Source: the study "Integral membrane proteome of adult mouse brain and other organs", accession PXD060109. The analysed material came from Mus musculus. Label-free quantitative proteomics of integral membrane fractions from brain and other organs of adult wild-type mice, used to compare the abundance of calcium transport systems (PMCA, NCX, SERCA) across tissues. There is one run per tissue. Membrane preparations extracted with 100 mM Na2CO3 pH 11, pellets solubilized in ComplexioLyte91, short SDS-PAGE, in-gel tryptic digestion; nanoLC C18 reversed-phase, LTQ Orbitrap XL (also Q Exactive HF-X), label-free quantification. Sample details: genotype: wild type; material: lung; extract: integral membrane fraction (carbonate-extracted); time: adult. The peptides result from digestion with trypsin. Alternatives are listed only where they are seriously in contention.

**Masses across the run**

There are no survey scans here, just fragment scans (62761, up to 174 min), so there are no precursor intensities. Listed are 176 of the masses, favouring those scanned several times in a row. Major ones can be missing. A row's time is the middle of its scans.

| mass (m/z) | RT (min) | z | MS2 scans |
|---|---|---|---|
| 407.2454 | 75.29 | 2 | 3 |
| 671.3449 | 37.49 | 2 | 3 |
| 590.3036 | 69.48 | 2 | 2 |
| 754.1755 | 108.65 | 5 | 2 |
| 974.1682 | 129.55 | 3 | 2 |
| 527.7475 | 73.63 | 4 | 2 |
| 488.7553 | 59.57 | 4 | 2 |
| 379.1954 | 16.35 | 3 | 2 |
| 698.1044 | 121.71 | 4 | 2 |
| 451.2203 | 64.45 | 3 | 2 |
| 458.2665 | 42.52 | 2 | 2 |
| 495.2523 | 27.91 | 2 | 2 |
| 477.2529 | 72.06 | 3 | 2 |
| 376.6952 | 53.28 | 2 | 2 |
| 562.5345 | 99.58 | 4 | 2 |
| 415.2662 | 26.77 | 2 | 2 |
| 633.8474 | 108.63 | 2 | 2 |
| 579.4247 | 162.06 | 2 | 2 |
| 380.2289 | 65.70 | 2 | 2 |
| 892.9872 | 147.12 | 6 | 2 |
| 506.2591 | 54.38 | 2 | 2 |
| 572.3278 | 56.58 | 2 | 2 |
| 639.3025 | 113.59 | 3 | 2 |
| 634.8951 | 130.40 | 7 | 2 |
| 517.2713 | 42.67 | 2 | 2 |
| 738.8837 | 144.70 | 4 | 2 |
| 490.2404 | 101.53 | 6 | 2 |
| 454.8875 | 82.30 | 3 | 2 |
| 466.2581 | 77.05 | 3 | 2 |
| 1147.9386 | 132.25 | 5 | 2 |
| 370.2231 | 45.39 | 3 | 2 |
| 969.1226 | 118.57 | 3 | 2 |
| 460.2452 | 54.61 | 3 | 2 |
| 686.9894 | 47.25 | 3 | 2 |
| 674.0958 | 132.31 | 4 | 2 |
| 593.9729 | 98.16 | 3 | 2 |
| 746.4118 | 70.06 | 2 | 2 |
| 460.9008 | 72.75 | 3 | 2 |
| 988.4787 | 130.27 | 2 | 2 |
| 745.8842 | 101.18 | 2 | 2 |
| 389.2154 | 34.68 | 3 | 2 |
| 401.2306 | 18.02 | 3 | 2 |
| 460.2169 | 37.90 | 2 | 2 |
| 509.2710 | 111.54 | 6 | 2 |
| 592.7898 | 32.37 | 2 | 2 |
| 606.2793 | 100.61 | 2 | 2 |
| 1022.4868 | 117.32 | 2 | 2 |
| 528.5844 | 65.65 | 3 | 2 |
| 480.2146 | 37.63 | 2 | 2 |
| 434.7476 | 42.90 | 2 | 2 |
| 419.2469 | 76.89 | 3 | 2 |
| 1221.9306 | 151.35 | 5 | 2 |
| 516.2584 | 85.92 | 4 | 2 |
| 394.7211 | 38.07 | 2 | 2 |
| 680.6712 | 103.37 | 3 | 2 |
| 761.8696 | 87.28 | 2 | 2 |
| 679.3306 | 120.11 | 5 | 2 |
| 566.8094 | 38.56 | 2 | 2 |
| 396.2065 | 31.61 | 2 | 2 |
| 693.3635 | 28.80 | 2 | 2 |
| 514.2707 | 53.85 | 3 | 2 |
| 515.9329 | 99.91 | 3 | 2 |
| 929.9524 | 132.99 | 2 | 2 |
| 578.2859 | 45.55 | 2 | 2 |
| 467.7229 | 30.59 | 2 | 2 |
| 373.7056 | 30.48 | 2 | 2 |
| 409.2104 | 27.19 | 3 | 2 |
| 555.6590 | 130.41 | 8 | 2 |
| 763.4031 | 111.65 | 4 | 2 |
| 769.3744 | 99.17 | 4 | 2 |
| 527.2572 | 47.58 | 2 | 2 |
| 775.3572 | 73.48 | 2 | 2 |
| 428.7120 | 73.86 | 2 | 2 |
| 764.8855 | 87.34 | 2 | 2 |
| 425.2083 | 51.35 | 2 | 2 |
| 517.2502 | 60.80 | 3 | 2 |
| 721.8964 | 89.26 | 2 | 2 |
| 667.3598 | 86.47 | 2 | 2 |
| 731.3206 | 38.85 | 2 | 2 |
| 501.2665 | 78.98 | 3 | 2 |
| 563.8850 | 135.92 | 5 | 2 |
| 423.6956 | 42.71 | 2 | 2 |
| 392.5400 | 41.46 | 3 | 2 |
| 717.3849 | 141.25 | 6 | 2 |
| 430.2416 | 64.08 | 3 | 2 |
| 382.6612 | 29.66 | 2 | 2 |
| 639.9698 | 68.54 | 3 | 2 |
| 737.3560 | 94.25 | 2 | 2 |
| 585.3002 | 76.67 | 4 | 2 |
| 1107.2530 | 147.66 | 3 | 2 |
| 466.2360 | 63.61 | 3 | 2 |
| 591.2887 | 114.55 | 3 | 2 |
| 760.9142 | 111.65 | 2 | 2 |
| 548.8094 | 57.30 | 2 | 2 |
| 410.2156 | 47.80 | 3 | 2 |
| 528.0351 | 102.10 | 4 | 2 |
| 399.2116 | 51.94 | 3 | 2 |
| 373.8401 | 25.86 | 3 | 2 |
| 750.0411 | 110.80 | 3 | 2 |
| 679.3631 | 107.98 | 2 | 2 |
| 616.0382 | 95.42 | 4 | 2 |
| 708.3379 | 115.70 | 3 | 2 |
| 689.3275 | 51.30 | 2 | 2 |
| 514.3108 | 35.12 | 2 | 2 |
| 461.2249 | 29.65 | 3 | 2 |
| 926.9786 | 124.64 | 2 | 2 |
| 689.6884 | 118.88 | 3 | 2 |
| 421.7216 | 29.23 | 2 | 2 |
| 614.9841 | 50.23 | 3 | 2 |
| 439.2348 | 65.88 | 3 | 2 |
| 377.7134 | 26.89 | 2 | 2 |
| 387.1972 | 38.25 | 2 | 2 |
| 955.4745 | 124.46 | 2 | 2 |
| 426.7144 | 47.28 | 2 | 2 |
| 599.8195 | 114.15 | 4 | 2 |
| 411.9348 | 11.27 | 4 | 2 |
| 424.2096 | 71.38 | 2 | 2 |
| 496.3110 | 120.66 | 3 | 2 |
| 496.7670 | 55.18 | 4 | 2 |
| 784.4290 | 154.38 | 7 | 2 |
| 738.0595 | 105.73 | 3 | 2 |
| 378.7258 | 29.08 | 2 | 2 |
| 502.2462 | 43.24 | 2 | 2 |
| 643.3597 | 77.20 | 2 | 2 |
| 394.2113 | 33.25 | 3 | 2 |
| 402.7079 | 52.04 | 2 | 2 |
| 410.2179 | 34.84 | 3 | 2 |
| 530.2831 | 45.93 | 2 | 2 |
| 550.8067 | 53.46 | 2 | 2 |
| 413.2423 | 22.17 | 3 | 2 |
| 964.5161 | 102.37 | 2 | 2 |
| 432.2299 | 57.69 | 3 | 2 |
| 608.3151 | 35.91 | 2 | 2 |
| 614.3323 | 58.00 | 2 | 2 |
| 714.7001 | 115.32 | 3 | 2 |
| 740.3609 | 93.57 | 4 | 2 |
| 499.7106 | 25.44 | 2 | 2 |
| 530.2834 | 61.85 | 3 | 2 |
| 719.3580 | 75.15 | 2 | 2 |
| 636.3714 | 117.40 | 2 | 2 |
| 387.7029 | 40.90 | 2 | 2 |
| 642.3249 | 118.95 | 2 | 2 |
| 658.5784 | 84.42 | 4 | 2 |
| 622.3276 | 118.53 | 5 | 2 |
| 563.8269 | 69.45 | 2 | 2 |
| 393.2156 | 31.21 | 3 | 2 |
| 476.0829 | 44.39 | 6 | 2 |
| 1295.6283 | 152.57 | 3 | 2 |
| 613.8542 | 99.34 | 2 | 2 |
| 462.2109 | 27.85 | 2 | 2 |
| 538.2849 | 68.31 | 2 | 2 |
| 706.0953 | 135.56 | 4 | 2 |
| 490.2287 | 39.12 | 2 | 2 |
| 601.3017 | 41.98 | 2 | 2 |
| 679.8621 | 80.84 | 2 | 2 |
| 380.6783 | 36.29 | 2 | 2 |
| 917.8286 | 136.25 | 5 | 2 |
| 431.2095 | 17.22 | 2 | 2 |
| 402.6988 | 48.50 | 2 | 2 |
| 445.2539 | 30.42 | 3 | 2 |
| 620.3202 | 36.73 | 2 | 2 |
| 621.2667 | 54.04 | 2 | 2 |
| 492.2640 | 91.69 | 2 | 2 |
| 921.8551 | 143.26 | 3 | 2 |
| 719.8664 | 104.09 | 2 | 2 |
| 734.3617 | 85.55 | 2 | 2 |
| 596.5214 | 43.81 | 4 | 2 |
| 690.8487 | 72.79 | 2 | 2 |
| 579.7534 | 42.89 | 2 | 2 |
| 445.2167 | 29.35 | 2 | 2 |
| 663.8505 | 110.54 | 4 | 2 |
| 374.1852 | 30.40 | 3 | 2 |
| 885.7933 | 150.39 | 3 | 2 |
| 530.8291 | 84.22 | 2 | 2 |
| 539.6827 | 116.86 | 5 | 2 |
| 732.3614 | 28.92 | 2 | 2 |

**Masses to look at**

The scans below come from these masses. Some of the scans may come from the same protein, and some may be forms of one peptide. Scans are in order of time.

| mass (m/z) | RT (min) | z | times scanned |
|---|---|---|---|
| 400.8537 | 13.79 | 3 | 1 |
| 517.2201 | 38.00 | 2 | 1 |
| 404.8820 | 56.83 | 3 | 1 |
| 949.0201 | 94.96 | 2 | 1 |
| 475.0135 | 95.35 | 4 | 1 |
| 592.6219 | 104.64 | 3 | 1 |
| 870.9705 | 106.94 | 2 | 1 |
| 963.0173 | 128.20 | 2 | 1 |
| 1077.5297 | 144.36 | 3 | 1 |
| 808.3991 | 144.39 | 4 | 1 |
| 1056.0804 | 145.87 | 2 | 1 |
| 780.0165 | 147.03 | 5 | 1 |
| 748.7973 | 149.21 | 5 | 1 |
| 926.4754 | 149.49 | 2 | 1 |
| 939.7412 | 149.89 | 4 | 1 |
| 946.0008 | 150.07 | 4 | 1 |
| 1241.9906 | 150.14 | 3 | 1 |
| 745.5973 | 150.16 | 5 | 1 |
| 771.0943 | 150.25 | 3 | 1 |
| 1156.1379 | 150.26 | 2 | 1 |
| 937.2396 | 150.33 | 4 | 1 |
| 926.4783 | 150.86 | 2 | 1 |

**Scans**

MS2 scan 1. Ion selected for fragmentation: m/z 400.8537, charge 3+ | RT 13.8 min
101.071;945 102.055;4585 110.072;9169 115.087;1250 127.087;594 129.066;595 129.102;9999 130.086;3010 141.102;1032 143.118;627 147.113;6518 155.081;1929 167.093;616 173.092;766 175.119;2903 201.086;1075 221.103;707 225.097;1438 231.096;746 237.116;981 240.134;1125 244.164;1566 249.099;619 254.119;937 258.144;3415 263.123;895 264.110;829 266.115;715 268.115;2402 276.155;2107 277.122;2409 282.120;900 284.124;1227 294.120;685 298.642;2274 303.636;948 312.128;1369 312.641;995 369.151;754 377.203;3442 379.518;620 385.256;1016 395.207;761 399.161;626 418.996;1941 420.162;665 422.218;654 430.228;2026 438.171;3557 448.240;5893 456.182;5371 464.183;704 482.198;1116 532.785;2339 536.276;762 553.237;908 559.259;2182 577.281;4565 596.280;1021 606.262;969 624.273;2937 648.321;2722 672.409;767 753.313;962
What each peak is:
y1 +K: 147.113
y2 +E: 276.155
y3 +T: 377.203
y4 +A: 448.240
y5 +E: 577.281
y6 +A: 648.321
b3 +SSH: 312.128
b4 +S: 399.161
b5 +G: 456.182
b6 +P: 553.237
b6^2: 277.122
b7 +A: 624.273
b7^2: 312.641
b8 +E: 753.313
y1-H2O: 129.102
y1-NH3: 130.086
y2-H2O: 258.144
y4-H2O: 430.228
b3-H2O: 294.120
b5-H2O: 438.171
b6-H2O^2: 268.115
b7-H2O: 606.262
b7-H2O^2: 303.636
a7: 596.280
internal-GP-CO: 127.087
internal-GP: 155.081
internal-AT: 173.092
internal-AE: 201.086
internal-SH: 225.097
internal-TE: 231.096
internal-HSG-H2O: 264.110
internal-HSG: 282.120
internal-SHSG: 369.151
immonium E: 102.055
immonium H: 110.072
Candidate sequences:
1) SSHSGPAEATEK [high, 99%]
Protein: C-type mannose receptor 2 (Mrc2, Q64449)

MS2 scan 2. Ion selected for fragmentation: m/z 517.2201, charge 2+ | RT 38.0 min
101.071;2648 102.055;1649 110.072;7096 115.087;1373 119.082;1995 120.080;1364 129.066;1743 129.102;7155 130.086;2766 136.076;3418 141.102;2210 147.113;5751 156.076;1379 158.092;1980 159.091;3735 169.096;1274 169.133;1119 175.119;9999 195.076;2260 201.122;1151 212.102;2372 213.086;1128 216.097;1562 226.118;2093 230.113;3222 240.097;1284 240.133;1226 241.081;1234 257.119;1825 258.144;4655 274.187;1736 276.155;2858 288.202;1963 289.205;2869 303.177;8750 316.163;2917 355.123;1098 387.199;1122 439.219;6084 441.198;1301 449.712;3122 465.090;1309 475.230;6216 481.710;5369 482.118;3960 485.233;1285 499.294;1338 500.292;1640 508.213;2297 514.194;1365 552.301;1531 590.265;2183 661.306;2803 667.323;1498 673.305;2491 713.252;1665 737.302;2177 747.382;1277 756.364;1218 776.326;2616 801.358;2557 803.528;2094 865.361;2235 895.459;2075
What each peak is:
y1 +R: 175.119
y2 +Q: 303.177
y4 +GD: 475.230
y5 +W: 661.306
y6 +D: 776.326
y1-NH3: 158.092
b2-H2O: 240.097
b2-NH3: 241.081
b3-H2O: 355.123
b6-H2O: 713.252
a1: 101.071
a2: 230.113
prec-H2O^2: 508.213
immonium E: 102.055
immonium W: 159.091
Candidate sequences:
1) QEDWGDQR [high, 99%]
Protein: C-type mannose receptor 2 (Mrc2, Q64449)

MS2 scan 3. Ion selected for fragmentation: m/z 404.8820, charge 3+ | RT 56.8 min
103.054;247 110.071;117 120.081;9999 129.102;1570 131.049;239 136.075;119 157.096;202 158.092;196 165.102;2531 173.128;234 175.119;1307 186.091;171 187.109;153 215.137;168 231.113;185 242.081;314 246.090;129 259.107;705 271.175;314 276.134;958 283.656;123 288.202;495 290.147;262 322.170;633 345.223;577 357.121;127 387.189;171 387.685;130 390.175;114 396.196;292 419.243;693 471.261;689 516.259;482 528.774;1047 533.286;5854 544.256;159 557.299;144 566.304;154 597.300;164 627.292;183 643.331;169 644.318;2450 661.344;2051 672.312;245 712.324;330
What each peak is:
y1 +R: 175.119
y3 +IG: 345.223
y5 +PD: 557.299
y8^2 +VRE: 471.261
y9^2 +D: 528.774
b2 +GV: 157.096
y1-NH3: 158.092
a2: 129.102
Candidate sequences:
1) GVDVREPDIGR [fairly high, 95%]
Protein: C-type mannose receptor 2 (Mrc2, Q64449)

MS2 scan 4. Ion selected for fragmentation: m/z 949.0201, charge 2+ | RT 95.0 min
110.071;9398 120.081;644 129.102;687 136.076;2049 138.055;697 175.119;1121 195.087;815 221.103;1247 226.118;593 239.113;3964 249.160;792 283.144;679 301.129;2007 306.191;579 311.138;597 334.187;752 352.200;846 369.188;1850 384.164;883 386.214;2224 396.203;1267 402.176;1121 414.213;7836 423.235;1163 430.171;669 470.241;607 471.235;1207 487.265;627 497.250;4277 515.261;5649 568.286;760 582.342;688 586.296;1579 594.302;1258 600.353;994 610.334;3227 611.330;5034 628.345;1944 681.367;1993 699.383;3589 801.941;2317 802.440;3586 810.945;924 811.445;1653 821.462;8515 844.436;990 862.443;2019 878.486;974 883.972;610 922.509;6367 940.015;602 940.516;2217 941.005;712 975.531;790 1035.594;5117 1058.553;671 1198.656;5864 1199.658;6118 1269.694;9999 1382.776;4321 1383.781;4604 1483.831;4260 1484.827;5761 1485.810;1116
What each peak is:
y1 +R: 175.119
y3 +PN: 386.214
y5 +PQ: 611.330
y7 +PL: 821.462
y8 +T: 922.509
y9 +L: 1035.594
y10 +Y: 1198.656
y11 +A: 1269.694
y12 +I: 1382.776
y13 +T: 1483.831
y14^2 +H: 810.945
b3 +IYH: 414.213
b4 +T: 515.261
b5 +I: 628.345
b6 +A: 699.383
b7 +Y: 862.443
b8 +L: 975.531
y3-NH3: 369.188
y5-NH3: 594.302
y14-H2O^2: 801.941
y14-NH3^2: 802.440
y15-NH3^2: 883.972
b3-H2O: 396.203
b4-H2O: 497.250
b5-H2O: 610.334
b6-H2O: 681.367
b7-H2O: 844.436
a2: 249.160
a4: 487.265
a5: 600.353
prec-H2O^2: 940.015
internal-HT-H2O: 221.103
internal-PQ: 226.118
internal-HT: 239.113
internal-YH: 301.129
internal-HTI-H2O: 334.187
internal-HTI: 352.200
internal-YHT-H2O: 384.164
internal-YHT: 402.176
internal-HTIA: 423.235
immonium H: 110.071
immonium Y: 136.076
y14^2 iso1: 811.445
y10 iso1: 1199.658
y12 iso1: 1383.781
y13 iso1: 1484.827
Candidate sequences:
1) IYHTIAYLTPLPQPNR [high, 99%]
Protein: Microsomal glutathione S-transferase 1 (Mgst1, Q91VS7)

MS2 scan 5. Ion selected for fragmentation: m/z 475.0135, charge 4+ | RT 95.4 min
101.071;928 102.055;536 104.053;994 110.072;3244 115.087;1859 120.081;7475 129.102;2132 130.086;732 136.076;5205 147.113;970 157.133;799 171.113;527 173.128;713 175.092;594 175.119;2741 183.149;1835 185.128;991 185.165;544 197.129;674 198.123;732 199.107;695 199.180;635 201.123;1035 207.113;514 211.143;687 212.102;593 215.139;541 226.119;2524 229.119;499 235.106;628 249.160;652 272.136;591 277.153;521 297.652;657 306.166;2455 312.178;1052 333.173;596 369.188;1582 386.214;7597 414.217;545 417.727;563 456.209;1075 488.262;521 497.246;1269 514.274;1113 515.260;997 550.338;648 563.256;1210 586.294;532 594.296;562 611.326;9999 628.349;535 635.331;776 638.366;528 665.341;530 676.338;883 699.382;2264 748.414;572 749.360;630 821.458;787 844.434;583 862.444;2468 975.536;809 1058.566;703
Same neutral mass as scan 4, in a different charge state and at about the same time. Shared peaks include scan 4's b5, b6, b7, b8, y1, y3, y5 and y7.
What each peak is:
y1 +R: 175.119
y3 +PN: 386.214
y4 +Q: 514.274
y5 +P: 611.326
y5^2: 306.166
y7 +PL: 821.458
b2 +IY: 277.153
b3 +H: 414.217
b4 +T: 515.260
b5 +I: 628.349
b6 +A: 699.382
b7 +Y: 862.444
b8 +L: 975.536
b8^2: 488.262
y2-NH3: 272.136
y3-NH3: 369.188
y5-NH3: 594.296
y5-NH3^2: 297.652
b4-H2O: 497.246
b7-H2O: 844.434
b9-H2O: 1058.566
a2: 249.160
internal-IA-CO: 157.133
internal-TP-CO: 171.113
internal-PL-CO: 183.149
internal-IA: 185.128
internal-TI-H2O: 197.129
internal-PQ-CO: 198.123
internal-TP: 199.107
internal-AY-CO: 207.113
internal-PL: 211.143
internal-PN: 212.102
internal-TI: 215.139
internal-PQ: 226.119
internal-AY: 235.106
immonium Q: 101.071
immonium H: 110.072
immonium Y: 136.076
Candidate sequences:
1) IYHTIAYLTPLPQPNR [high, 99%]
Protein: Microsomal glutathione S-transferase 1 (Mgst1, Q91VS7)

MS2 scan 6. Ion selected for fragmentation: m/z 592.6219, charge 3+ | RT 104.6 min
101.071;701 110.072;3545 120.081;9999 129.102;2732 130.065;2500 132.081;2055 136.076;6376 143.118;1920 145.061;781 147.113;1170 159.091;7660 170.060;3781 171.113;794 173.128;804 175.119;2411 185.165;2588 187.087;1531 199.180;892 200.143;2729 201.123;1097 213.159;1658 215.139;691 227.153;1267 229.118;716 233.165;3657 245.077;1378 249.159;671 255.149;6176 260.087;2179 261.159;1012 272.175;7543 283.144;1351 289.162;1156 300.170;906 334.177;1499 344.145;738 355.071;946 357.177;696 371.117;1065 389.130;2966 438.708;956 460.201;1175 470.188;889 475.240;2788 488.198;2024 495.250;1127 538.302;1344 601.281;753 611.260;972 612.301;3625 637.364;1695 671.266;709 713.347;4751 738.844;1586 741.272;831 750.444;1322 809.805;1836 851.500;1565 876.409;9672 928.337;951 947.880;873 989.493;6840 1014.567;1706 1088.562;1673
What each peak is:
y1 +R: 175.119
y2 +N: 289.162
y3 +W: 475.240
y4 +H: 612.301
y5 +T: 713.347
y5^2: 357.177
y6 +Y: 876.409
y6^2: 438.708
y7 +I: 989.493
y7^2: 495.250
y8 +V: 1088.562
y12^2: 738.844
b2 +WL: 300.170
a2: 272.175
internal-SG: 145.061
internal-LS-CO: 173.128
internal-VI-CO: 185.165
internal-LS: 201.123
internal-VI: 213.159
internal-EV: 229.118
internal-DE: 245.077
internal-SGD: 260.087
internal-DEV: 344.145
internal-SGDE: 389.130
immonium H: 110.072
immonium Y: 136.076
immonium W: 159.091
Candidate sequences:
1) WLSGDEVIYTHWNR [high, 99%]
Protein: C-type mannose receptor 2 (Mrc2, Q64449)

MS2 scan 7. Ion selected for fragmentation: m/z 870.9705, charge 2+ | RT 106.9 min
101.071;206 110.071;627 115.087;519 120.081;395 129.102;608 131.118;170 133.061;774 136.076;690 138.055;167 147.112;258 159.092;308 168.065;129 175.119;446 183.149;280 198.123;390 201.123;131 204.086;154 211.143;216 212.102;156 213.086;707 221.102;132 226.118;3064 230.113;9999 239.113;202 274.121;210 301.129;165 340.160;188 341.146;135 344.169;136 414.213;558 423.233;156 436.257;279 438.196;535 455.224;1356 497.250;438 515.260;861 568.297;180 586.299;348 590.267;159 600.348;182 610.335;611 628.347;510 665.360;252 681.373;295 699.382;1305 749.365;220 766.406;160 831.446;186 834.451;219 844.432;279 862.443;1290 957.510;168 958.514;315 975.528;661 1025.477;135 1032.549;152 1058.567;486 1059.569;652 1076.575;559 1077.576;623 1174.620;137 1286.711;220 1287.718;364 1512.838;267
Relative to scan 5, this peptide measures about 156.10 Da lighter. Shared peaks include that scan's b3, b4, b5, b6, b7 and b8. Moved by the same mass: that scan's y3 to 230.113 (y2 here), y5 to 455.224 (y4 here), y7 to 665.360 (y6 here).
What each peak is:
y1 +N: 133.061
y2 +P: 230.113
y4 +PQ: 455.224
y6 +PL: 665.360
y7 +T: 766.406
b3 +IYH: 414.213
b4 +T: 515.260
b5 +I: 628.347
b6 +A: 699.382
b7 +Y: 862.443
b8 +L: 975.528
b9 +T: 1076.575
b11 +PL: 1286.711
y2-H2O: 212.102
y2-NH3: 213.086
y3-H2O: 340.160
y3-NH3: 341.146
y4-NH3: 438.196
b4-H2O: 497.250
b5-H2O: 610.335
b6-H2O: 681.373
b7-H2O: 844.432
b8-H2O: 957.510
b9-H2O: 1058.567
a5: 600.348
a7: 834.451
internal-PL-CO: 183.149
internal-PQ-CO: 198.123
internal-PL: 211.143
internal-HT-H2O: 221.102
internal-PQ: 226.118
internal-HT: 239.113
internal-YH: 301.129
internal-HTIA: 423.233
internal-PLPQ: 436.257
immonium Q: 101.071
immonium H: 110.071
immonium Y: 136.076
b9 iso1: 1077.576
Candidate sequences:
1) IYHTIAYLTPLPQPN [high, 99%]
Protein: Microsomal glutathione S-transferase 1 (Mgst1, Q91VS7)

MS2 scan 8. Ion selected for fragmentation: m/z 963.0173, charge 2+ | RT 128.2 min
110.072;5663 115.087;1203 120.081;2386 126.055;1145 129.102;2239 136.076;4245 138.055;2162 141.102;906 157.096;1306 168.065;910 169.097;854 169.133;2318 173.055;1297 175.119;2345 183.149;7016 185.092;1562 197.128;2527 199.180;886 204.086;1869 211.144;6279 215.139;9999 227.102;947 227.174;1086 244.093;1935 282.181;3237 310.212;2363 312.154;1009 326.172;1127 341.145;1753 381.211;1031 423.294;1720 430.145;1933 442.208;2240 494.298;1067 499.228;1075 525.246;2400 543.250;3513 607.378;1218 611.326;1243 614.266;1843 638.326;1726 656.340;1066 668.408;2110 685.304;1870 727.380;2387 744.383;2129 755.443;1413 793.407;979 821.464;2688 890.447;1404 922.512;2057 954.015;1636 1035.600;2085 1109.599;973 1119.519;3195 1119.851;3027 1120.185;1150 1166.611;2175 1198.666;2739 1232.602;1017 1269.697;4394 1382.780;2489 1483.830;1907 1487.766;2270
Relative to scan 4, this peptide measures about 27.99 Da heavier. Recurring here: scan 4's y5, y7, y8, y9, y10, y11, y12 and y13. Shifted by that mass: scan 4's b3 to 442.208, b5 to 656.340, b6 to 727.380, b7 to 890.447.
What each peak is:
y1 +R: 175.119
y5: 611.326
y7 +PL: 821.464
y8 +T: 922.512
y9 +L: 1035.600
y10 +Y: 1198.666
y11 +A: 1269.697
y12 +I: 1382.780
y13 +T: 1483.830
b3 +[Formyl]-IYH: 442.208
b5 +TI: 656.340
b6 +A: 727.380
b7 +Y: 890.447
b4-H2O: 525.246
b5-H2O: 638.326
prec-H2O^2: 954.015
immonium H: 110.072
immonium Y: 136.076
Candidate sequences:
1) [Formyl]-IYHTIAYLTPLPQPNR [medium, 80%]
Protein: Microsomal glutathione S-transferase 1 (Mgst1, Q91VS7), if the peptide is right

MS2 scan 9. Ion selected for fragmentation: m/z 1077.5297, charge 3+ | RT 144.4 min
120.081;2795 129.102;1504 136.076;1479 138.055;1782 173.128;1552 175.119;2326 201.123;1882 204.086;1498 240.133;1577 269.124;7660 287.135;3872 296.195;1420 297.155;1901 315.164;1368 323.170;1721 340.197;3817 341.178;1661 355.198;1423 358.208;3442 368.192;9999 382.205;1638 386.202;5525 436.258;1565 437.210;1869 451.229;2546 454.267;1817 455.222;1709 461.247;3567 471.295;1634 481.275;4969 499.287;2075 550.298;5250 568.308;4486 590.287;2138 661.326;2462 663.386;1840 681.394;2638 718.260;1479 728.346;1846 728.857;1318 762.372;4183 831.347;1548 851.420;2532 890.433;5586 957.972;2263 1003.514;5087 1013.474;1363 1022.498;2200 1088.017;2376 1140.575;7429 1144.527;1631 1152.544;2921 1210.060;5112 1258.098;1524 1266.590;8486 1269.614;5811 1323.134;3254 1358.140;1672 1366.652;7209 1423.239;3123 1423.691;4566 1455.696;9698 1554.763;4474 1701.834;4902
What each peak is:
y1 +R: 175.119
y4 +AQS: 461.247
y5 +E: 590.287
y6 +A: 661.326
y7 +T: 762.372
y8 +Q: 890.433
y9 +L: 1003.514
y10 +H: 1140.575
y11 +E: 1269.614
y12 +W: 1455.696
y12^2: 728.346
y13 +V: 1554.763
y14 +F: 1701.834
y14^2: 851.420
y16^2 +NV: 957.972
y17^2 +E: 1022.498
y18^2 +M: 1088.017
y19^2 +E: 1152.544
y20^2 +D: 1210.060
y21^2 +L: 1266.590
y22^2 +I: 1323.134
y23^2 +S: 1366.652
b4: 287.135
b5 +V: 386.202
b6 +L: 499.287
y8-NH3^2: 437.210
y23-NH3^2: 1358.140
b4-H2O: 269.124
b5-H2O: 368.192
b6-H2O: 481.275
b7-H2O: 568.308
b8-H2O: 681.394
a5: 358.208
a6: 471.295
internal-TV-CO: 173.128
internal-TV: 201.123
internal-GGTV: 315.164
immonium F: 120.081
Candidate sequences:
1) AGGTVLSILDEMENVFVWEHLQTAEAQSR [high, 99%]
Protein: C-type mannose receptor 2 (Mrc2, Q64449)

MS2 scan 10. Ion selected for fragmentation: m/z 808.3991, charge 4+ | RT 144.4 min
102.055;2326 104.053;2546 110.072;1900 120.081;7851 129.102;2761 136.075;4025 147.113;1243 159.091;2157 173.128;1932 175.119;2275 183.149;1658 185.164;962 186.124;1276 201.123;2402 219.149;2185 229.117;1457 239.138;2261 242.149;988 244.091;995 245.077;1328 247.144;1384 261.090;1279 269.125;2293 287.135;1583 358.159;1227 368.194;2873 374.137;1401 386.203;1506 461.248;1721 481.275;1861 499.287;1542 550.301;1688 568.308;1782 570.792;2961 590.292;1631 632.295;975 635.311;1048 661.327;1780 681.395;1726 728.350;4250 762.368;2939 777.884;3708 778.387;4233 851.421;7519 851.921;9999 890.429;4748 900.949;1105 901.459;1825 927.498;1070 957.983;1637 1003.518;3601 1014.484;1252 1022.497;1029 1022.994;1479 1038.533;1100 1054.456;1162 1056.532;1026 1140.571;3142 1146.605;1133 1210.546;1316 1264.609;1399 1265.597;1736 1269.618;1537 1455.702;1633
Same neutral mass as scan 9, at another charge and at about the same time. The peaks in common include scan 9's y9, y10, y11, y12, y12^2, y14^2, y16^2 and y17^2.
What each peak is:
y1 +R: 175.119
y4 +AQS: 461.248
y5 +E: 590.292
y6 +A: 661.327
y7 +T: 762.368
y8 +Q: 890.429
y9 +L: 1003.518
y10 +H: 1140.571
y10^2: 570.792
y11 +E: 1269.618
y11^2: 635.311
y12 +W: 1455.702
y12^2: 728.350
y13^2 +V: 777.884
y14^2 +F: 851.421
y15^2 +V: 900.949
y16^2 +N: 957.983
y17^2 +E: 1022.497
b4: 287.135
b5 +V: 386.203
b6 +L: 499.287
b4-H2O: 269.125
b5-H2O: 368.194
b6-H2O: 481.275
b7-H2O: 568.308
b8-H2O: 681.395
b11-H2O: 1038.533
internal-TV-CO: 173.128
internal-TV: 201.123
internal-VF-CO: 219.149
internal-LD: 229.117
internal-LQ: 242.149
internal-EN: 244.091
internal-DE: 245.077
internal-VF: 247.144
internal-EM: 261.090
internal-LDE: 358.159
immonium E: 102.055
immonium M: 104.053
immonium H: 110.072
immonium F: 120.081
immonium W: 159.091
y13^2 iso1: 778.387
y14^2 iso1: 851.921
y15^2 iso1: 901.459
y17^2 iso1: 1022.994
Candidate sequences:
1) AGGTVLSILDEMENVFVWEHLQTAEAQSR [high, 99%]
Protein: C-type mannose receptor 2 (Mrc2, Q64449)

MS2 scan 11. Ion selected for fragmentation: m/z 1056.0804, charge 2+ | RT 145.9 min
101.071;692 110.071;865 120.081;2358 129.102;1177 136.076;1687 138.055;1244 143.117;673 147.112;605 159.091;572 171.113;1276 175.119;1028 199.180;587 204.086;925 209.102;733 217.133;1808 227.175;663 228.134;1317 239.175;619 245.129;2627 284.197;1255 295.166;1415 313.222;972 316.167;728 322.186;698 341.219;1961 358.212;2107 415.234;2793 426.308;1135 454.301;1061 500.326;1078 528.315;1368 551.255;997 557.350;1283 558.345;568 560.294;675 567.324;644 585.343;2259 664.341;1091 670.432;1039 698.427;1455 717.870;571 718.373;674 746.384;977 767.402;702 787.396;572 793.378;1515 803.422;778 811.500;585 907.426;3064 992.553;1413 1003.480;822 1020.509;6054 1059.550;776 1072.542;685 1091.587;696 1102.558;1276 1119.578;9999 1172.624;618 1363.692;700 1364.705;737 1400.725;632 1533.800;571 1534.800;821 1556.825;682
What each peak is:
y2 +LY: 295.166
b2 +AH: 209.102
b3 +L: 322.186
b5 +ND: 551.255
b6 +L: 664.341
b7 +E: 793.378
b8 +N: 907.426
b9 +I: 1020.509
b10 +V: 1119.578
b10^2: 560.294
b12 +PF: 1363.692
b14 +LG: 1533.800
b14^2: 767.402
b9-NH3: 1003.480
b10-NH3: 1102.558
a10: 1091.587
internal-LG-CO: 143.117
internal-LG: 171.113
internal-LL-CO: 199.180
internal-PF-CO: 217.133
internal-LL: 227.175
internal-LN: 228.134
internal-PF: 245.129
internal-LGI: 284.197
internal-LGIG: 341.219
internal-PFL: 358.212
internal-PFLG: 415.234
internal-PFLGI: 528.315
immonium H: 110.071
immonium F: 120.081
immonium Y: 136.076
b12 iso1: 1364.705
b14 iso1: 1534.800
Candidate sequences:
1) AHLNDLENIVPFLGIGLLY [high, 99%]
Protein: Microsomal glutathione S-transferase 1 (Mgst1, Q91VS7)

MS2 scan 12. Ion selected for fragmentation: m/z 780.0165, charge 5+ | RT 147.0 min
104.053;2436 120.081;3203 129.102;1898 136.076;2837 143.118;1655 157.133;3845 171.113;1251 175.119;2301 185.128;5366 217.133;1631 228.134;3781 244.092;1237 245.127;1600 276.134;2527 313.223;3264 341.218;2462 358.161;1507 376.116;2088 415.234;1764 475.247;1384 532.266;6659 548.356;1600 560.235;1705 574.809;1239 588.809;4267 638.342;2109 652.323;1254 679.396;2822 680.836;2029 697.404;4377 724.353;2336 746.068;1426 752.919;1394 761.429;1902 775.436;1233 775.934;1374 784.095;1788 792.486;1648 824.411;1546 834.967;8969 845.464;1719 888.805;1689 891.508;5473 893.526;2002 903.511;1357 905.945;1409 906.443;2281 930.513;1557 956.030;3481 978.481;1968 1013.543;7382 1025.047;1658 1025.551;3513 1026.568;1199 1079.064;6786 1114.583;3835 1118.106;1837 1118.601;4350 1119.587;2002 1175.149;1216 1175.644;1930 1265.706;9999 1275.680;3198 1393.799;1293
What each peak is:
y1 +R: 175.119
y8: 978.481
y11^2 +PDL: 652.323
y12^2 +G: 680.836
y13^2 +S: 724.353
y15^2 +SL: 824.411
y16^2 +Y: 905.945
b8^2: 475.247
b9^2 +N: 532.266
b10^2 +I: 588.809
b11 +V: 1275.680
b11^2: 638.342
b15^2: 845.464
b17^2 +IG: 930.513
internal-GIG: 228.134
internal-LGIG: 341.218
internal-DLE: 358.161
internal-PFLG: 415.234
immonium M: 104.053
immonium F: 120.081
immonium Y: 136.076
y16^2 iso1: 906.443
Candidate sequences:
1) RAHLNDLENIVPFLGIGLLYSLSGPDLSTALM[Oxidation]HFR [fairly high, 90%]
Protein: Microsomal glutathione S-transferase 1 (Mgst1, Q91VS7)

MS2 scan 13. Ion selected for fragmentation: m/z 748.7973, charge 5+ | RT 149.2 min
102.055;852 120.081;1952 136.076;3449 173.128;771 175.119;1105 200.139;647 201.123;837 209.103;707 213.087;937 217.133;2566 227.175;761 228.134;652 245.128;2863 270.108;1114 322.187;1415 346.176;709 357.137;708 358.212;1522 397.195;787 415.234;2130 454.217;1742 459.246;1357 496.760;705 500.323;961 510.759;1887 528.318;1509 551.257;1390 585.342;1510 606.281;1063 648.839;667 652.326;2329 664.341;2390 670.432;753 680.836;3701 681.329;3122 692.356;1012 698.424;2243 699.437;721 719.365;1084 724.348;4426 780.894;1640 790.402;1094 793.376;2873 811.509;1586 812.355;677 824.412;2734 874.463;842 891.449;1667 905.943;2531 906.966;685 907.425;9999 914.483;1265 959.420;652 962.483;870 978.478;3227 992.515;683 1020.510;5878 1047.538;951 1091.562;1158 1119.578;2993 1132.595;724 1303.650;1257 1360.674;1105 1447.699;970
Compared with scan 12, this peptide measures about 156.10 Da lighter. Recurring here: scan 12's y1, y8, y11^2, y12^2, y13^2, y15^2 and y16^2. Shifted by that mass, divided by the ion's charge: scan 12's b8^2 to 397.195 (b7^2 here), b9^2 to 454.217 (b8^2 here), b10^2 to 510.759 (b9^2 here), b11 to 1119.578 (b10 here).
What each peak is:
y1 +R: 175.119
y3 +HF: 459.246
y4 +M[Oxidation]: 606.281
y5 +L: 719.365
y6 +A: 790.402
y7 +T: 891.449
y8 +S: 978.478
y9 +L: 1091.562
y11 +PD: 1303.650
y11^2: 652.326
y12 +G: 1360.674
y12^2: 680.836
y13 +S: 1447.699
y13^2: 724.348
y14^2 +L: 780.894
y15^2 +S: 824.412
y16^2 +Y: 905.943
y17^2 +L: 962.483
y19^2 +GL: 1047.538
y21^2 +GI: 1132.595
y24^3 +PFL: 874.463
b2 +AH: 209.103
b3 +L: 322.187
b5 +ND: 551.257
b6 +L: 664.341
b7 +E: 793.376
b7^2: 397.195
b8 +N: 907.425
b8^2: 454.217
b9 +I: 1020.510
b9^2: 510.759
b10 +V: 1119.578
y8-CH4SO: 914.483
y12-CH4SO^2: 648.839
y13-CH4SO^2: 692.356
a9: 992.515
internal-SL-CO: 173.128
internal-LN-CO: 200.139
internal-SL: 201.123
internal-PD: 213.087
internal-PF-CO: 217.133
internal-LL: 227.175
internal-LN: 228.134
internal-PF: 245.128
internal-GPD: 270.108
internal-SGPD: 357.137
internal-PFL: 358.212
internal-PFLG: 415.234
internal-PFLGI: 528.318
internal-PFLGIG: 585.342
immonium E: 102.055
immonium F: 120.081
immonium Y: 136.076
Candidate sequences:
1) AHLNDLENIVPFLGIGLLYSLSGPDLSTALM[Oxidation]HFR [high, 99%]
Protein: Microsomal glutathione S-transferase 1 (Mgst1, Q91VS7)

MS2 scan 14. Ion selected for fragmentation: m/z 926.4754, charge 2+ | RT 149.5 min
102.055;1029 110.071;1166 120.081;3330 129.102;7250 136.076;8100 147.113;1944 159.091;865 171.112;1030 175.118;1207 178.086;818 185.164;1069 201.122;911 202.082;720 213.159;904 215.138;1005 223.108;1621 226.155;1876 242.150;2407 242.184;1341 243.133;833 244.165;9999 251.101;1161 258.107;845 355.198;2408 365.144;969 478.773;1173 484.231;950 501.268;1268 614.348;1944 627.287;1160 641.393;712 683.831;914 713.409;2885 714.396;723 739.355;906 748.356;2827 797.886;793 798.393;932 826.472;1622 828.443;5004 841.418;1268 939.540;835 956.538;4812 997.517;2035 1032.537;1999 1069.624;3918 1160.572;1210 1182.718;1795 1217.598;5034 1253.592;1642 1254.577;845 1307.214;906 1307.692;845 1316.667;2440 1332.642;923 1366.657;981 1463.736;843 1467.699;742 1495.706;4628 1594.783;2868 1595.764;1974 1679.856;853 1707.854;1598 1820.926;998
What each peak is:
y1 +R: 175.118
y5: 627.287
y7 +TL: 841.418
y9 +GV: 997.517
y10 +Y: 1160.572
y11 +G: 1217.598
y12 +V: 1316.667
y13 +F: 1463.736
b2 +GL: 171.112
b3 +A: 242.150
immonium F: 120.081
immonium Y: 136.076
Candidate sequences:
1) GLAFFVGYGVTLSMAYR [high, 99%]
Protein: Microsomal glutathione S-transferase 1 (Mgst1, Q91VS7)
Likely interfering peptide: YSNFDILRDELEVILKDVLQEPK/3 at m/z 926.16, with y1 147.113, y2 244.165, b2 251.101, b3 365.144, y4 501.268, y5 614.348, y7 828.443, y8 956.538, y9 1069.624, b11 1366.657, b12 1495.706, b14 1707.854

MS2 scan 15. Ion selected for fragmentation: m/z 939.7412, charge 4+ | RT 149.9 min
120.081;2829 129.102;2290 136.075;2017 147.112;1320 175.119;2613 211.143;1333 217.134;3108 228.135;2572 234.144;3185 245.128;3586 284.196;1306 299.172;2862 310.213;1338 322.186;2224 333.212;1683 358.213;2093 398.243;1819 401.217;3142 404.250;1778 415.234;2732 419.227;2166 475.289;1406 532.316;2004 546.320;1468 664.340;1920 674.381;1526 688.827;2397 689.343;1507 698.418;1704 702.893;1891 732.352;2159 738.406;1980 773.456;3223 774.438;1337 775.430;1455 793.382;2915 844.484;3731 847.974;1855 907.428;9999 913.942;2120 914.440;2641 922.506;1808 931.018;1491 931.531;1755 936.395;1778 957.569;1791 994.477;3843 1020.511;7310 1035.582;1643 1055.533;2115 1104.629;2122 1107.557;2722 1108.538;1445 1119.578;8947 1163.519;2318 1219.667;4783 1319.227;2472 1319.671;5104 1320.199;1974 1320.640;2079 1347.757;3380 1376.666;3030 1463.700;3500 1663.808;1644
What each peak is:
y1 +R: 175.119
y8: 994.477
y9 +L: 1107.557
y12 +GPD: 1376.666
y12^2: 688.827
y13 +S: 1463.700
y13^2: 732.352
y15 +SL: 1663.808
y16^2 +Y: 913.942
y19^2 +GLL: 1055.533
b3 +AHL: 322.186
b6 +NDL: 664.340
b7 +E: 793.382
b8 +N: 907.428
b9 +I: 1020.511
b10 +V: 1119.578
internal-GIG: 228.135
internal-LGI: 284.196
internal-IVP: 310.213
internal-PFL: 358.213
internal-PFLG: 415.234
immonium F: 120.081
immonium Y: 136.075
y16^2 iso1: 914.440
Candidate sequences:
1) AHLNDLENIVPFLGIGLLYSLSGPDLSTALM[Dioxidation]HFR [very low, 35%]
Protein: Microsomal glutathione S-transferase 1 (Mgst1, Q91VS7), if the peptide is right

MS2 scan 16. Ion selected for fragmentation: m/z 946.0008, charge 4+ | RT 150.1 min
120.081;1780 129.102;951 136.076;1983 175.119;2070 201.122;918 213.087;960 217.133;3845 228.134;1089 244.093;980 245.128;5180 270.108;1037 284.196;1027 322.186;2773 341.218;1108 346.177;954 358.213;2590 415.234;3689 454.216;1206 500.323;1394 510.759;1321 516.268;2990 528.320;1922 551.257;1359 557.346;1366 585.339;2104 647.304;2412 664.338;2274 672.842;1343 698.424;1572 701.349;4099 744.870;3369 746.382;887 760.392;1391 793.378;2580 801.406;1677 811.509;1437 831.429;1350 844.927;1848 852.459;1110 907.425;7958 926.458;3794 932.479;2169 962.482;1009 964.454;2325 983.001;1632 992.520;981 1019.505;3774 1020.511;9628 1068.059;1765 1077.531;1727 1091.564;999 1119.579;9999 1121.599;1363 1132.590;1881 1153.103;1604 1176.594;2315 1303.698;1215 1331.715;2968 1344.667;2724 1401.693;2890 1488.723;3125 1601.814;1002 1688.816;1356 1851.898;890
Relative to scan 13, this peptide measures about 41.02 Da heavier. The peaks in common include scan 13's b6, b7, b8, b8^2, b9, b9^2, b10 and y1. Shifted by that mass: scan 13's y4 to 647.304, y5 to 760.392, y6 to 831.429, y7 to 932.479, y8 to 1019.505.
What each peak is:
y1 +R: 175.119
y3 +H[Carbamidomethyl]F: 516.268
y4 +M: 647.304
y5 +L: 760.392
y6 +A: 831.429
y7 +T: 932.479
y8 +S: 1019.505
y9 +L: 1132.590
y11 +PD: 1344.667
y11^2: 672.842
y12 +G: 1401.693
y12^2: 701.349
y13 +S: 1488.723
y13^2: 744.870
y14 +L: 1601.814
y14^2: 801.406
y15^2 +S: 844.927
y16 +Y: 1851.898
y16^2: 926.458
y17^2 +L: 983.001
y19^2 +GL: 1068.059
y21^2 +GI: 1153.103
y24^2 +PFL: 1331.715
b3 +AHL: 322.186
b5 +ND: 551.257
b6 +L: 664.338
b7 +E: 793.378
b8 +N: 907.425
b8^2: 454.216
b9 +I: 1020.511
b9^2: 510.759
b10 +V: 1119.579
b16^2: 852.459
a9: 992.520
internal-SL: 201.122
internal-PD: 213.087
internal-PF-CO: 217.133
internal-LN: 228.134
internal-EN: 244.093
internal-PF: 245.128
internal-GPD: 270.108
internal-LGI: 284.196
internal-LGIG: 341.218
internal-PFL: 358.213
internal-PFLG: 415.234
internal-PFLGI: 528.320
internal-PFLGIG: 585.339
immonium F: 120.081
immonium Y: 136.076
Candidate sequences:
1) AHLNDLENIVPFLGIGLLYSLSGPDLSTALMH[Carbamidomethyl]FR [medium, 75%]
Protein: Microsomal glutathione S-transferase 1 (Mgst1, Q91VS7), if the peptide is right

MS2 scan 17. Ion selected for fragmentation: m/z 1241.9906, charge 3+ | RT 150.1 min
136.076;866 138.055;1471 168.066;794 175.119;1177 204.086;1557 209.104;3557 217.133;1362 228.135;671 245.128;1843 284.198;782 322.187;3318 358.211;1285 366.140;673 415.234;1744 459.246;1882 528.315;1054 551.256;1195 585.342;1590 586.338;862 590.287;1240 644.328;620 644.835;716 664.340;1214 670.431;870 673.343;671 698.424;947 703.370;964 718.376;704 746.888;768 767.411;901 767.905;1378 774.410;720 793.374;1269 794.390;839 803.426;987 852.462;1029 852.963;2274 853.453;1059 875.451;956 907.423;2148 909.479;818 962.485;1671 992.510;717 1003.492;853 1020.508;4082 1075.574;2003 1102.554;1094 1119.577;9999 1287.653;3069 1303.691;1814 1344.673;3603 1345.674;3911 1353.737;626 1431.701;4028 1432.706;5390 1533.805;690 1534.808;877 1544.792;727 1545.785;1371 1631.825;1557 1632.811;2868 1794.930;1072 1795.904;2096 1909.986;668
Compared with scan 13, this peptide measures about 16.00 Da lighter. Shared peaks include scan 13's b5, b6, b7, b8, b9, b10, y1 and y3. Moved by the same mass: that scan's y4 to 590.287, y5 to 703.370, y6 to 774.410, y7 to 875.451, y8 to 962.485.
What each peak is:
y1 +R: 175.119
y3 +HF: 459.246
y4 +M: 590.287
y5 +L: 703.370
y6 +A: 774.410
y7 +T: 875.451
y8 +S: 962.485
y9 +L: 1075.574
y11 +PD: 1287.653
y11^2: 644.328
y12 +G: 1344.673
y13 +S: 1431.701
y14 +L: 1544.792
y15 +S: 1631.825
b2 +AH: 209.104
b3 +L: 322.187
b5 +ND: 551.256
b6 +L: 664.340
b7 +E: 793.374
b8 +N: 907.423
b9 +I: 1020.508
b10 +V: 1119.577
b14: 1533.805
b14^2: 767.411
b16^2 +IG: 852.462
b9-NH3: 1003.492
b10-NH3: 1102.554
b12-H2O: 1345.674
b12-H2O^2: 673.343
a9: 992.510
internal-PF-CO: 217.133
internal-LN: 228.135
internal-PF: 245.128
internal-LGI: 284.198
internal-PFL: 358.211
internal-PFLG: 415.234
internal-PFLGI: 528.315
internal-PFLGIG: 585.342
immonium Y: 136.076
y11^2 iso1: 644.835
y13 iso1: 1432.706
b14 iso1: 1534.808
Candidate sequences:
1) AHLNDLENIVPFLGIGLLYSLSGPDLSTALMHFR [high, 99%]
Protein: Microsomal glutathione S-transferase 1 (Mgst1, Q91VS7)

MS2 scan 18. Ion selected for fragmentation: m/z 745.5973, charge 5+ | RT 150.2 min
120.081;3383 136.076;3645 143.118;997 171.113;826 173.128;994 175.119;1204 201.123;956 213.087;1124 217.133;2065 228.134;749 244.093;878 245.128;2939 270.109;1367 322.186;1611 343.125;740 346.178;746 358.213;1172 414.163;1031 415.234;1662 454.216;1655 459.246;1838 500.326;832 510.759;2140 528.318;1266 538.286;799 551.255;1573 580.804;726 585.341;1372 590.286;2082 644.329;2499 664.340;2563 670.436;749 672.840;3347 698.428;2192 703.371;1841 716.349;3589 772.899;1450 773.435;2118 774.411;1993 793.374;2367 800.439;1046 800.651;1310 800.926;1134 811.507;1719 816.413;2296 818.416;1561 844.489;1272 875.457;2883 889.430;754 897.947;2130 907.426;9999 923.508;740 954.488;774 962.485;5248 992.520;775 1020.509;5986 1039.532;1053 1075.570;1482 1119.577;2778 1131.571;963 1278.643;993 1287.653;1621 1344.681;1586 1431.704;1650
The same neutral mass as scan 17, in a different charge state and at about the same time. Recurring here: that scan's y6, y7, y8, y9, y11, y11^2, y12 and y13.
What each peak is:
y1 +R: 175.119
y3 +HF: 459.246
y4 +M: 590.286
y5 +L: 703.371
y6 +A: 774.411
y7 +T: 875.457
y8 +S: 962.485
y9 +L: 1075.570
y9^2: 538.286
y11 +PD: 1287.653
y11^2: 644.329
y12 +G: 1344.681
y12^2: 672.840
y13 +S: 1431.704
y13^2: 716.349
y14^2 +L: 772.899
y15^2 +S: 816.413
y16^2 +Y: 897.947
y17^2 +L: 954.488
y19^2 +GL: 1039.532
b3 +AHL: 322.186
b5 +ND: 551.255
b6 +L: 664.340
b8 +EN: 907.426
b8^2: 454.216
b9 +I: 1020.509
b9^2: 510.759
b10 +V: 1119.577
a9: 992.520
internal-LG-CO: 143.118
internal-LG: 171.113
internal-SL-CO: 173.128
internal-SL: 201.123
internal-PD: 213.087
internal-PF-CO: 217.133
internal-LN: 228.134
internal-EN: 244.093
internal-PF: 245.128
internal-GPD: 270.109
internal-PFL: 358.213
internal-PFLG: 415.234
internal-PFLGI: 528.318
internal-PFLGIG: 585.341
immonium F: 120.081
immonium Y: 136.076
Candidate sequences:
1) AHLNDLENIVPFLGIGLLYSLSGPDLSTALMHFR [high, 99%]
Protein: Microsomal glutathione S-transferase 1 (Mgst1, Q91VS7)

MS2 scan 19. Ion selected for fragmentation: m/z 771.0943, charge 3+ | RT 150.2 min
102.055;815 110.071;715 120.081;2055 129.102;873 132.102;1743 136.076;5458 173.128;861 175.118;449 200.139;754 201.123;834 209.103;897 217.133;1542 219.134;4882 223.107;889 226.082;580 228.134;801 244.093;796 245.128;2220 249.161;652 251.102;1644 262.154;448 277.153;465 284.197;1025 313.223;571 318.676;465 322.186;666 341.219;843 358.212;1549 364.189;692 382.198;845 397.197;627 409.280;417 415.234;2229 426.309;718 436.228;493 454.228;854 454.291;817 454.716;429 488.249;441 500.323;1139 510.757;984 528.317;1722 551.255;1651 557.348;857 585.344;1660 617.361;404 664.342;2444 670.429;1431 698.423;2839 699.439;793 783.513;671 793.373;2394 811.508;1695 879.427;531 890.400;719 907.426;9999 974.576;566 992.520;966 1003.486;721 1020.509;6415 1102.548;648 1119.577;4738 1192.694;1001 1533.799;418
Against scan 11, the neutral mass is about 200.11 Da heavier. The peaks in common include scan 11's b2, b3, b5, b6, b8, b9, b10 and b14.
What each peak is:
y1 +L: 132.102
y2 +S: 219.134
y3 +Y: 382.198
y11: 1192.694
b2 +AH: 209.103
b3 +L: 322.186
b4 +N: 436.228
b5 +D: 551.255
b6 +L: 664.342
b7^2 +E: 397.197
b8 +N: 907.426
b9 +I: 1020.509
b9^2: 510.757
b10 +V: 1119.577
b14: 1533.799
y2-H2O: 201.123
y3-H2O: 364.189
b8-NH3: 890.400
b9-NH3: 1003.486
b10-NH3: 1102.548
a8: 879.427
a9: 992.520
internal-LN-CO: 200.139
internal-PF-CO: 217.133
internal-YS-CO: 223.107
internal-EN-H2O: 226.082
internal-LN: 228.134
internal-EN: 244.093
internal-PF: 245.128
internal-LY-CO: 249.161
internal-YS: 251.102
internal-LY: 277.153
internal-LGI: 284.197
internal-LGIG: 341.219
internal-PFL: 358.212
internal-PFLG: 415.234
internal-PFLGI: 528.317
immonium E: 102.055
immonium H: 110.071
immonium F: 120.081
immonium Y: 136.076
Candidate sequences:
1) AHLNDLENIVPFLGIGLLYSL [high, 99%]
Protein: Microsomal glutathione S-transferase 1 (Mgst1, Q91VS7)

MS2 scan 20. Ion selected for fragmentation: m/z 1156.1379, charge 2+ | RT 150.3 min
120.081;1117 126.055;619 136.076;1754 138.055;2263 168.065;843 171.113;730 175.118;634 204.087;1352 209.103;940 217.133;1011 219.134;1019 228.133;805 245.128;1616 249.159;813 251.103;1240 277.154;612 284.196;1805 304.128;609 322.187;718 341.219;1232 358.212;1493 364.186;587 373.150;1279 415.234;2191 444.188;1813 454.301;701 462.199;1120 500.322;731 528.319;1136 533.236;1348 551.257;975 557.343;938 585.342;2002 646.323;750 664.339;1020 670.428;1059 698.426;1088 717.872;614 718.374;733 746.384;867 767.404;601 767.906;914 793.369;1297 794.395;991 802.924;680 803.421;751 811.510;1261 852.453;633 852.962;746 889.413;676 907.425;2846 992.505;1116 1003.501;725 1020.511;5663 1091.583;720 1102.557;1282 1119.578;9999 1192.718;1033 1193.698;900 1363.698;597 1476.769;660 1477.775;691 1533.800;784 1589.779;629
The same neutral mass as scan 19, at another charge and at about the same time. Recurring here: that scan's b3, b5, b6, b8, b9, b10, b14 and y2.
What each peak is:
y2 +SL: 219.134
b2 +AH: 209.103
b3 +L: 322.187
b5 +ND: 551.257
b6 +L: 664.339
b8 +EN: 907.425
b9 +I: 1020.511
b10 +V: 1119.578
b12 +PF: 1363.698
b13 +L: 1476.769
b14 +G: 1533.800
b14^2: 767.404
b16^2 +IG: 852.453
y3-H2O: 364.186
b6-H2O: 646.323
b8-H2O: 889.413
b10-NH3: 1102.557
a10: 1091.583
internal-LG: 171.113
internal-PF-CO: 217.133
internal-LN: 228.133
internal-PF: 245.128
internal-LY-CO: 249.159
internal-YS: 251.103
internal-LY: 277.154
internal-LGI: 284.196
internal-LGIG: 341.219
internal-PFL: 358.212
internal-PFLG: 415.234
internal-PFLGI: 528.319
internal-PFLGIG: 585.342
immonium F: 120.081
immonium Y: 136.076
b14^2 iso1: 767.906
b16^2 iso1: 852.962
b13 iso1: 1477.775
Candidate sequences:
1) AHLNDLENIVPFLGIGLLYSL [high, 99%]
Protein: Microsomal glutathione S-transferase 1 (Mgst1, Q91VS7)

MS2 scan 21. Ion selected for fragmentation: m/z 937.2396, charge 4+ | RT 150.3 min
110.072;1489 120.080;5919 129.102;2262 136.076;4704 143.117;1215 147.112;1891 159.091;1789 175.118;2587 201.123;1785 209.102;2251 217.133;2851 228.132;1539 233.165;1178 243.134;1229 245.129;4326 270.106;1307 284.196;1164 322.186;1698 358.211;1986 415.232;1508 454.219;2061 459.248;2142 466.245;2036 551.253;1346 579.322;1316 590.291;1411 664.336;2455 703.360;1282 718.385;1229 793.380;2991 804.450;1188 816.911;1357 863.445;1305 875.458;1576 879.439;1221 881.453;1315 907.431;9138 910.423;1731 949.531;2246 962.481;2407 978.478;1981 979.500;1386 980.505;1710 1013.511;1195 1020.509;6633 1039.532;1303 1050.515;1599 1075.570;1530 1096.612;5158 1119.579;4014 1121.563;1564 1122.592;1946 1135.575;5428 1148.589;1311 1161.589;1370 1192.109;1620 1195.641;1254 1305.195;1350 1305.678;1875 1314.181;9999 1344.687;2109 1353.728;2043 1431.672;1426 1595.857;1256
What each peak is: -
Candidate sequences: none found

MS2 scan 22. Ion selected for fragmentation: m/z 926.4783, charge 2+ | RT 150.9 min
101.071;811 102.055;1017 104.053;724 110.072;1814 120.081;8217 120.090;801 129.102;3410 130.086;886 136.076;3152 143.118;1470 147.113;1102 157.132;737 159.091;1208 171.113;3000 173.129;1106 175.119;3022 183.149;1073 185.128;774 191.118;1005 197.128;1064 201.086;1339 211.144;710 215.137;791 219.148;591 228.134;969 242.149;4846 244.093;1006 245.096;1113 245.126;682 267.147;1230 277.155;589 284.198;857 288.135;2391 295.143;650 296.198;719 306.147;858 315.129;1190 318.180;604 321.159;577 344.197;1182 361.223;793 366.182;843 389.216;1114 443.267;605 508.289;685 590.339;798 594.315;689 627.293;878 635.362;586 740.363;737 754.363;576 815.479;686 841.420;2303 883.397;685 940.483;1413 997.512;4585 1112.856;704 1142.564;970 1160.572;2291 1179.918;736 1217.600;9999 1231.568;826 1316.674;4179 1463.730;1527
The same precursor as scan 14. The peaks in common include that scan's y1, y5, y7, y9, y10, y11, y12 and y13.
What each peak is:
y1 +R: 175.119
y5: 627.293
y6 +L: 740.363
y7 +T: 841.420
y8 +V: 940.483
y9 +G: 997.512
y10 +Y: 1160.572
y11 +G: 1217.600
y12 +V: 1316.674
y13 +F: 1463.730
b2 +GL: 171.113
b3 +A: 242.149
b4 +F: 389.216
b6 +FV: 635.362
y2-NH3: 321.159
y10-H2O: 1142.564
a2: 143.118
a4: 361.223
internal-LA-CO: 157.132
internal-LA: 185.128
internal-TL-H2O: 197.128
internal-TL: 215.137
internal-FF-CO: 267.147
internal-FF: 295.143
internal-AFF: 366.182
immonium M: 104.053
immonium F: 120.081
immonium Y: 136.076
Candidate sequences:
1) GLAFFVGYGVTLSMAYR [high, 99%]
Protein: Microsomal glutathione S-transferase 1 (Mgst1, Q91VS7)

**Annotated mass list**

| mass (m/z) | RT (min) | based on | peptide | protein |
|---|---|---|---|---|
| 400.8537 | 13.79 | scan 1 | SSHSGPAEATEK | Mrc2 |
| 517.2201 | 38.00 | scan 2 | QEDWGDQR | Mrc2 |
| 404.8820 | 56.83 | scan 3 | GVDVREPDIGR | Mrc2 |
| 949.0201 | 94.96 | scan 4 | IYHTIAYLTPLPQPNR | Mgst1 |
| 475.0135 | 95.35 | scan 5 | IYHTIAYLTPLPQPNR | Mgst1 |
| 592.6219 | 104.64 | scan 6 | WLSGDEVIYTHWNR | Mrc2 |
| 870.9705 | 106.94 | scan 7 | IYHTIAYLTPLPQPN | Mgst1 |
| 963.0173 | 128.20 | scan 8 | [Formyl]-IYHTIAYLTPLPQPNR (uncertain) | Mgst1, if the peptide is right |
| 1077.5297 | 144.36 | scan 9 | AGGTVLSILDEMENVFVWEHLQTAEAQSR | Mrc2 |
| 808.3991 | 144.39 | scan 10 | AGGTVLSILDEMENVFVWEHLQTAEAQSR | Mrc2 |
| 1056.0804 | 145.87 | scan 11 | AHLNDLENIVPFLGIGLLY | Mgst1 |
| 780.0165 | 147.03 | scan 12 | RAHLNDLENIVPFLGIGLLYSLSGPDLSTALM[Oxidation]HFR | Mgst1 |
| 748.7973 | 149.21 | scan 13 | AHLNDLENIVPFLGIGLLYSLSGPDLSTALM[Oxidation]HFR | Mgst1 |
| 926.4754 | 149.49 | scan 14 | GLAFFVGYGVTLSMAYR | Mgst1 |
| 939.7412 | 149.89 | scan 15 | AHLNDLENIVPFLGIGLLYSLSGPDLSTALM[Dioxidation]HFR (only a guess) | Mgst1, if the peptide is right |
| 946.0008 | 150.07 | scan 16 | AHLNDLENIVPFLGIGLLYSLSGPDLSTALMH[Carbamidomethyl]FR (uncertain) | Mgst1, if the peptide is right |
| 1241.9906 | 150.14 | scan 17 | AHLNDLENIVPFLGIGLLYSLSGPDLSTALMHFR | Mgst1 |
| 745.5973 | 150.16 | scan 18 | AHLNDLENIVPFLGIGLLYSLSGPDLSTALMHFR | Mgst1 |
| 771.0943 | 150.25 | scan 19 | AHLNDLENIVPFLGIGLLYSL | Mgst1 |
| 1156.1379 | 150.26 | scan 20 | AHLNDLENIVPFLGIGLLYSL | Mgst1 |
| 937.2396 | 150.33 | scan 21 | unknown | - |
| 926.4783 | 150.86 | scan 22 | GLAFFVGYGVTLSMAYR | Mgst1 |

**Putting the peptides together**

- Scans 1, 2, 3, 6, 9 and 10: 5 peptides of C-type mannose receptor 2 (Mrc2, Q64449). These scans cover residues 594-607, 812-822, 933-940, 1296-1324 and 1454-1465 of its 1479 residues.
- Scans 4, 5, 7, 11, 12, 13, 14, 17, 18, 19, 20 and 22: 7 peptides of Microsomal glutathione S-transferase 1 (Mgst1, Q91VS7). These scans cover residues 74-108 and 115-147 of its 155 residues. Scans 8, 15 and 16 may belong here too.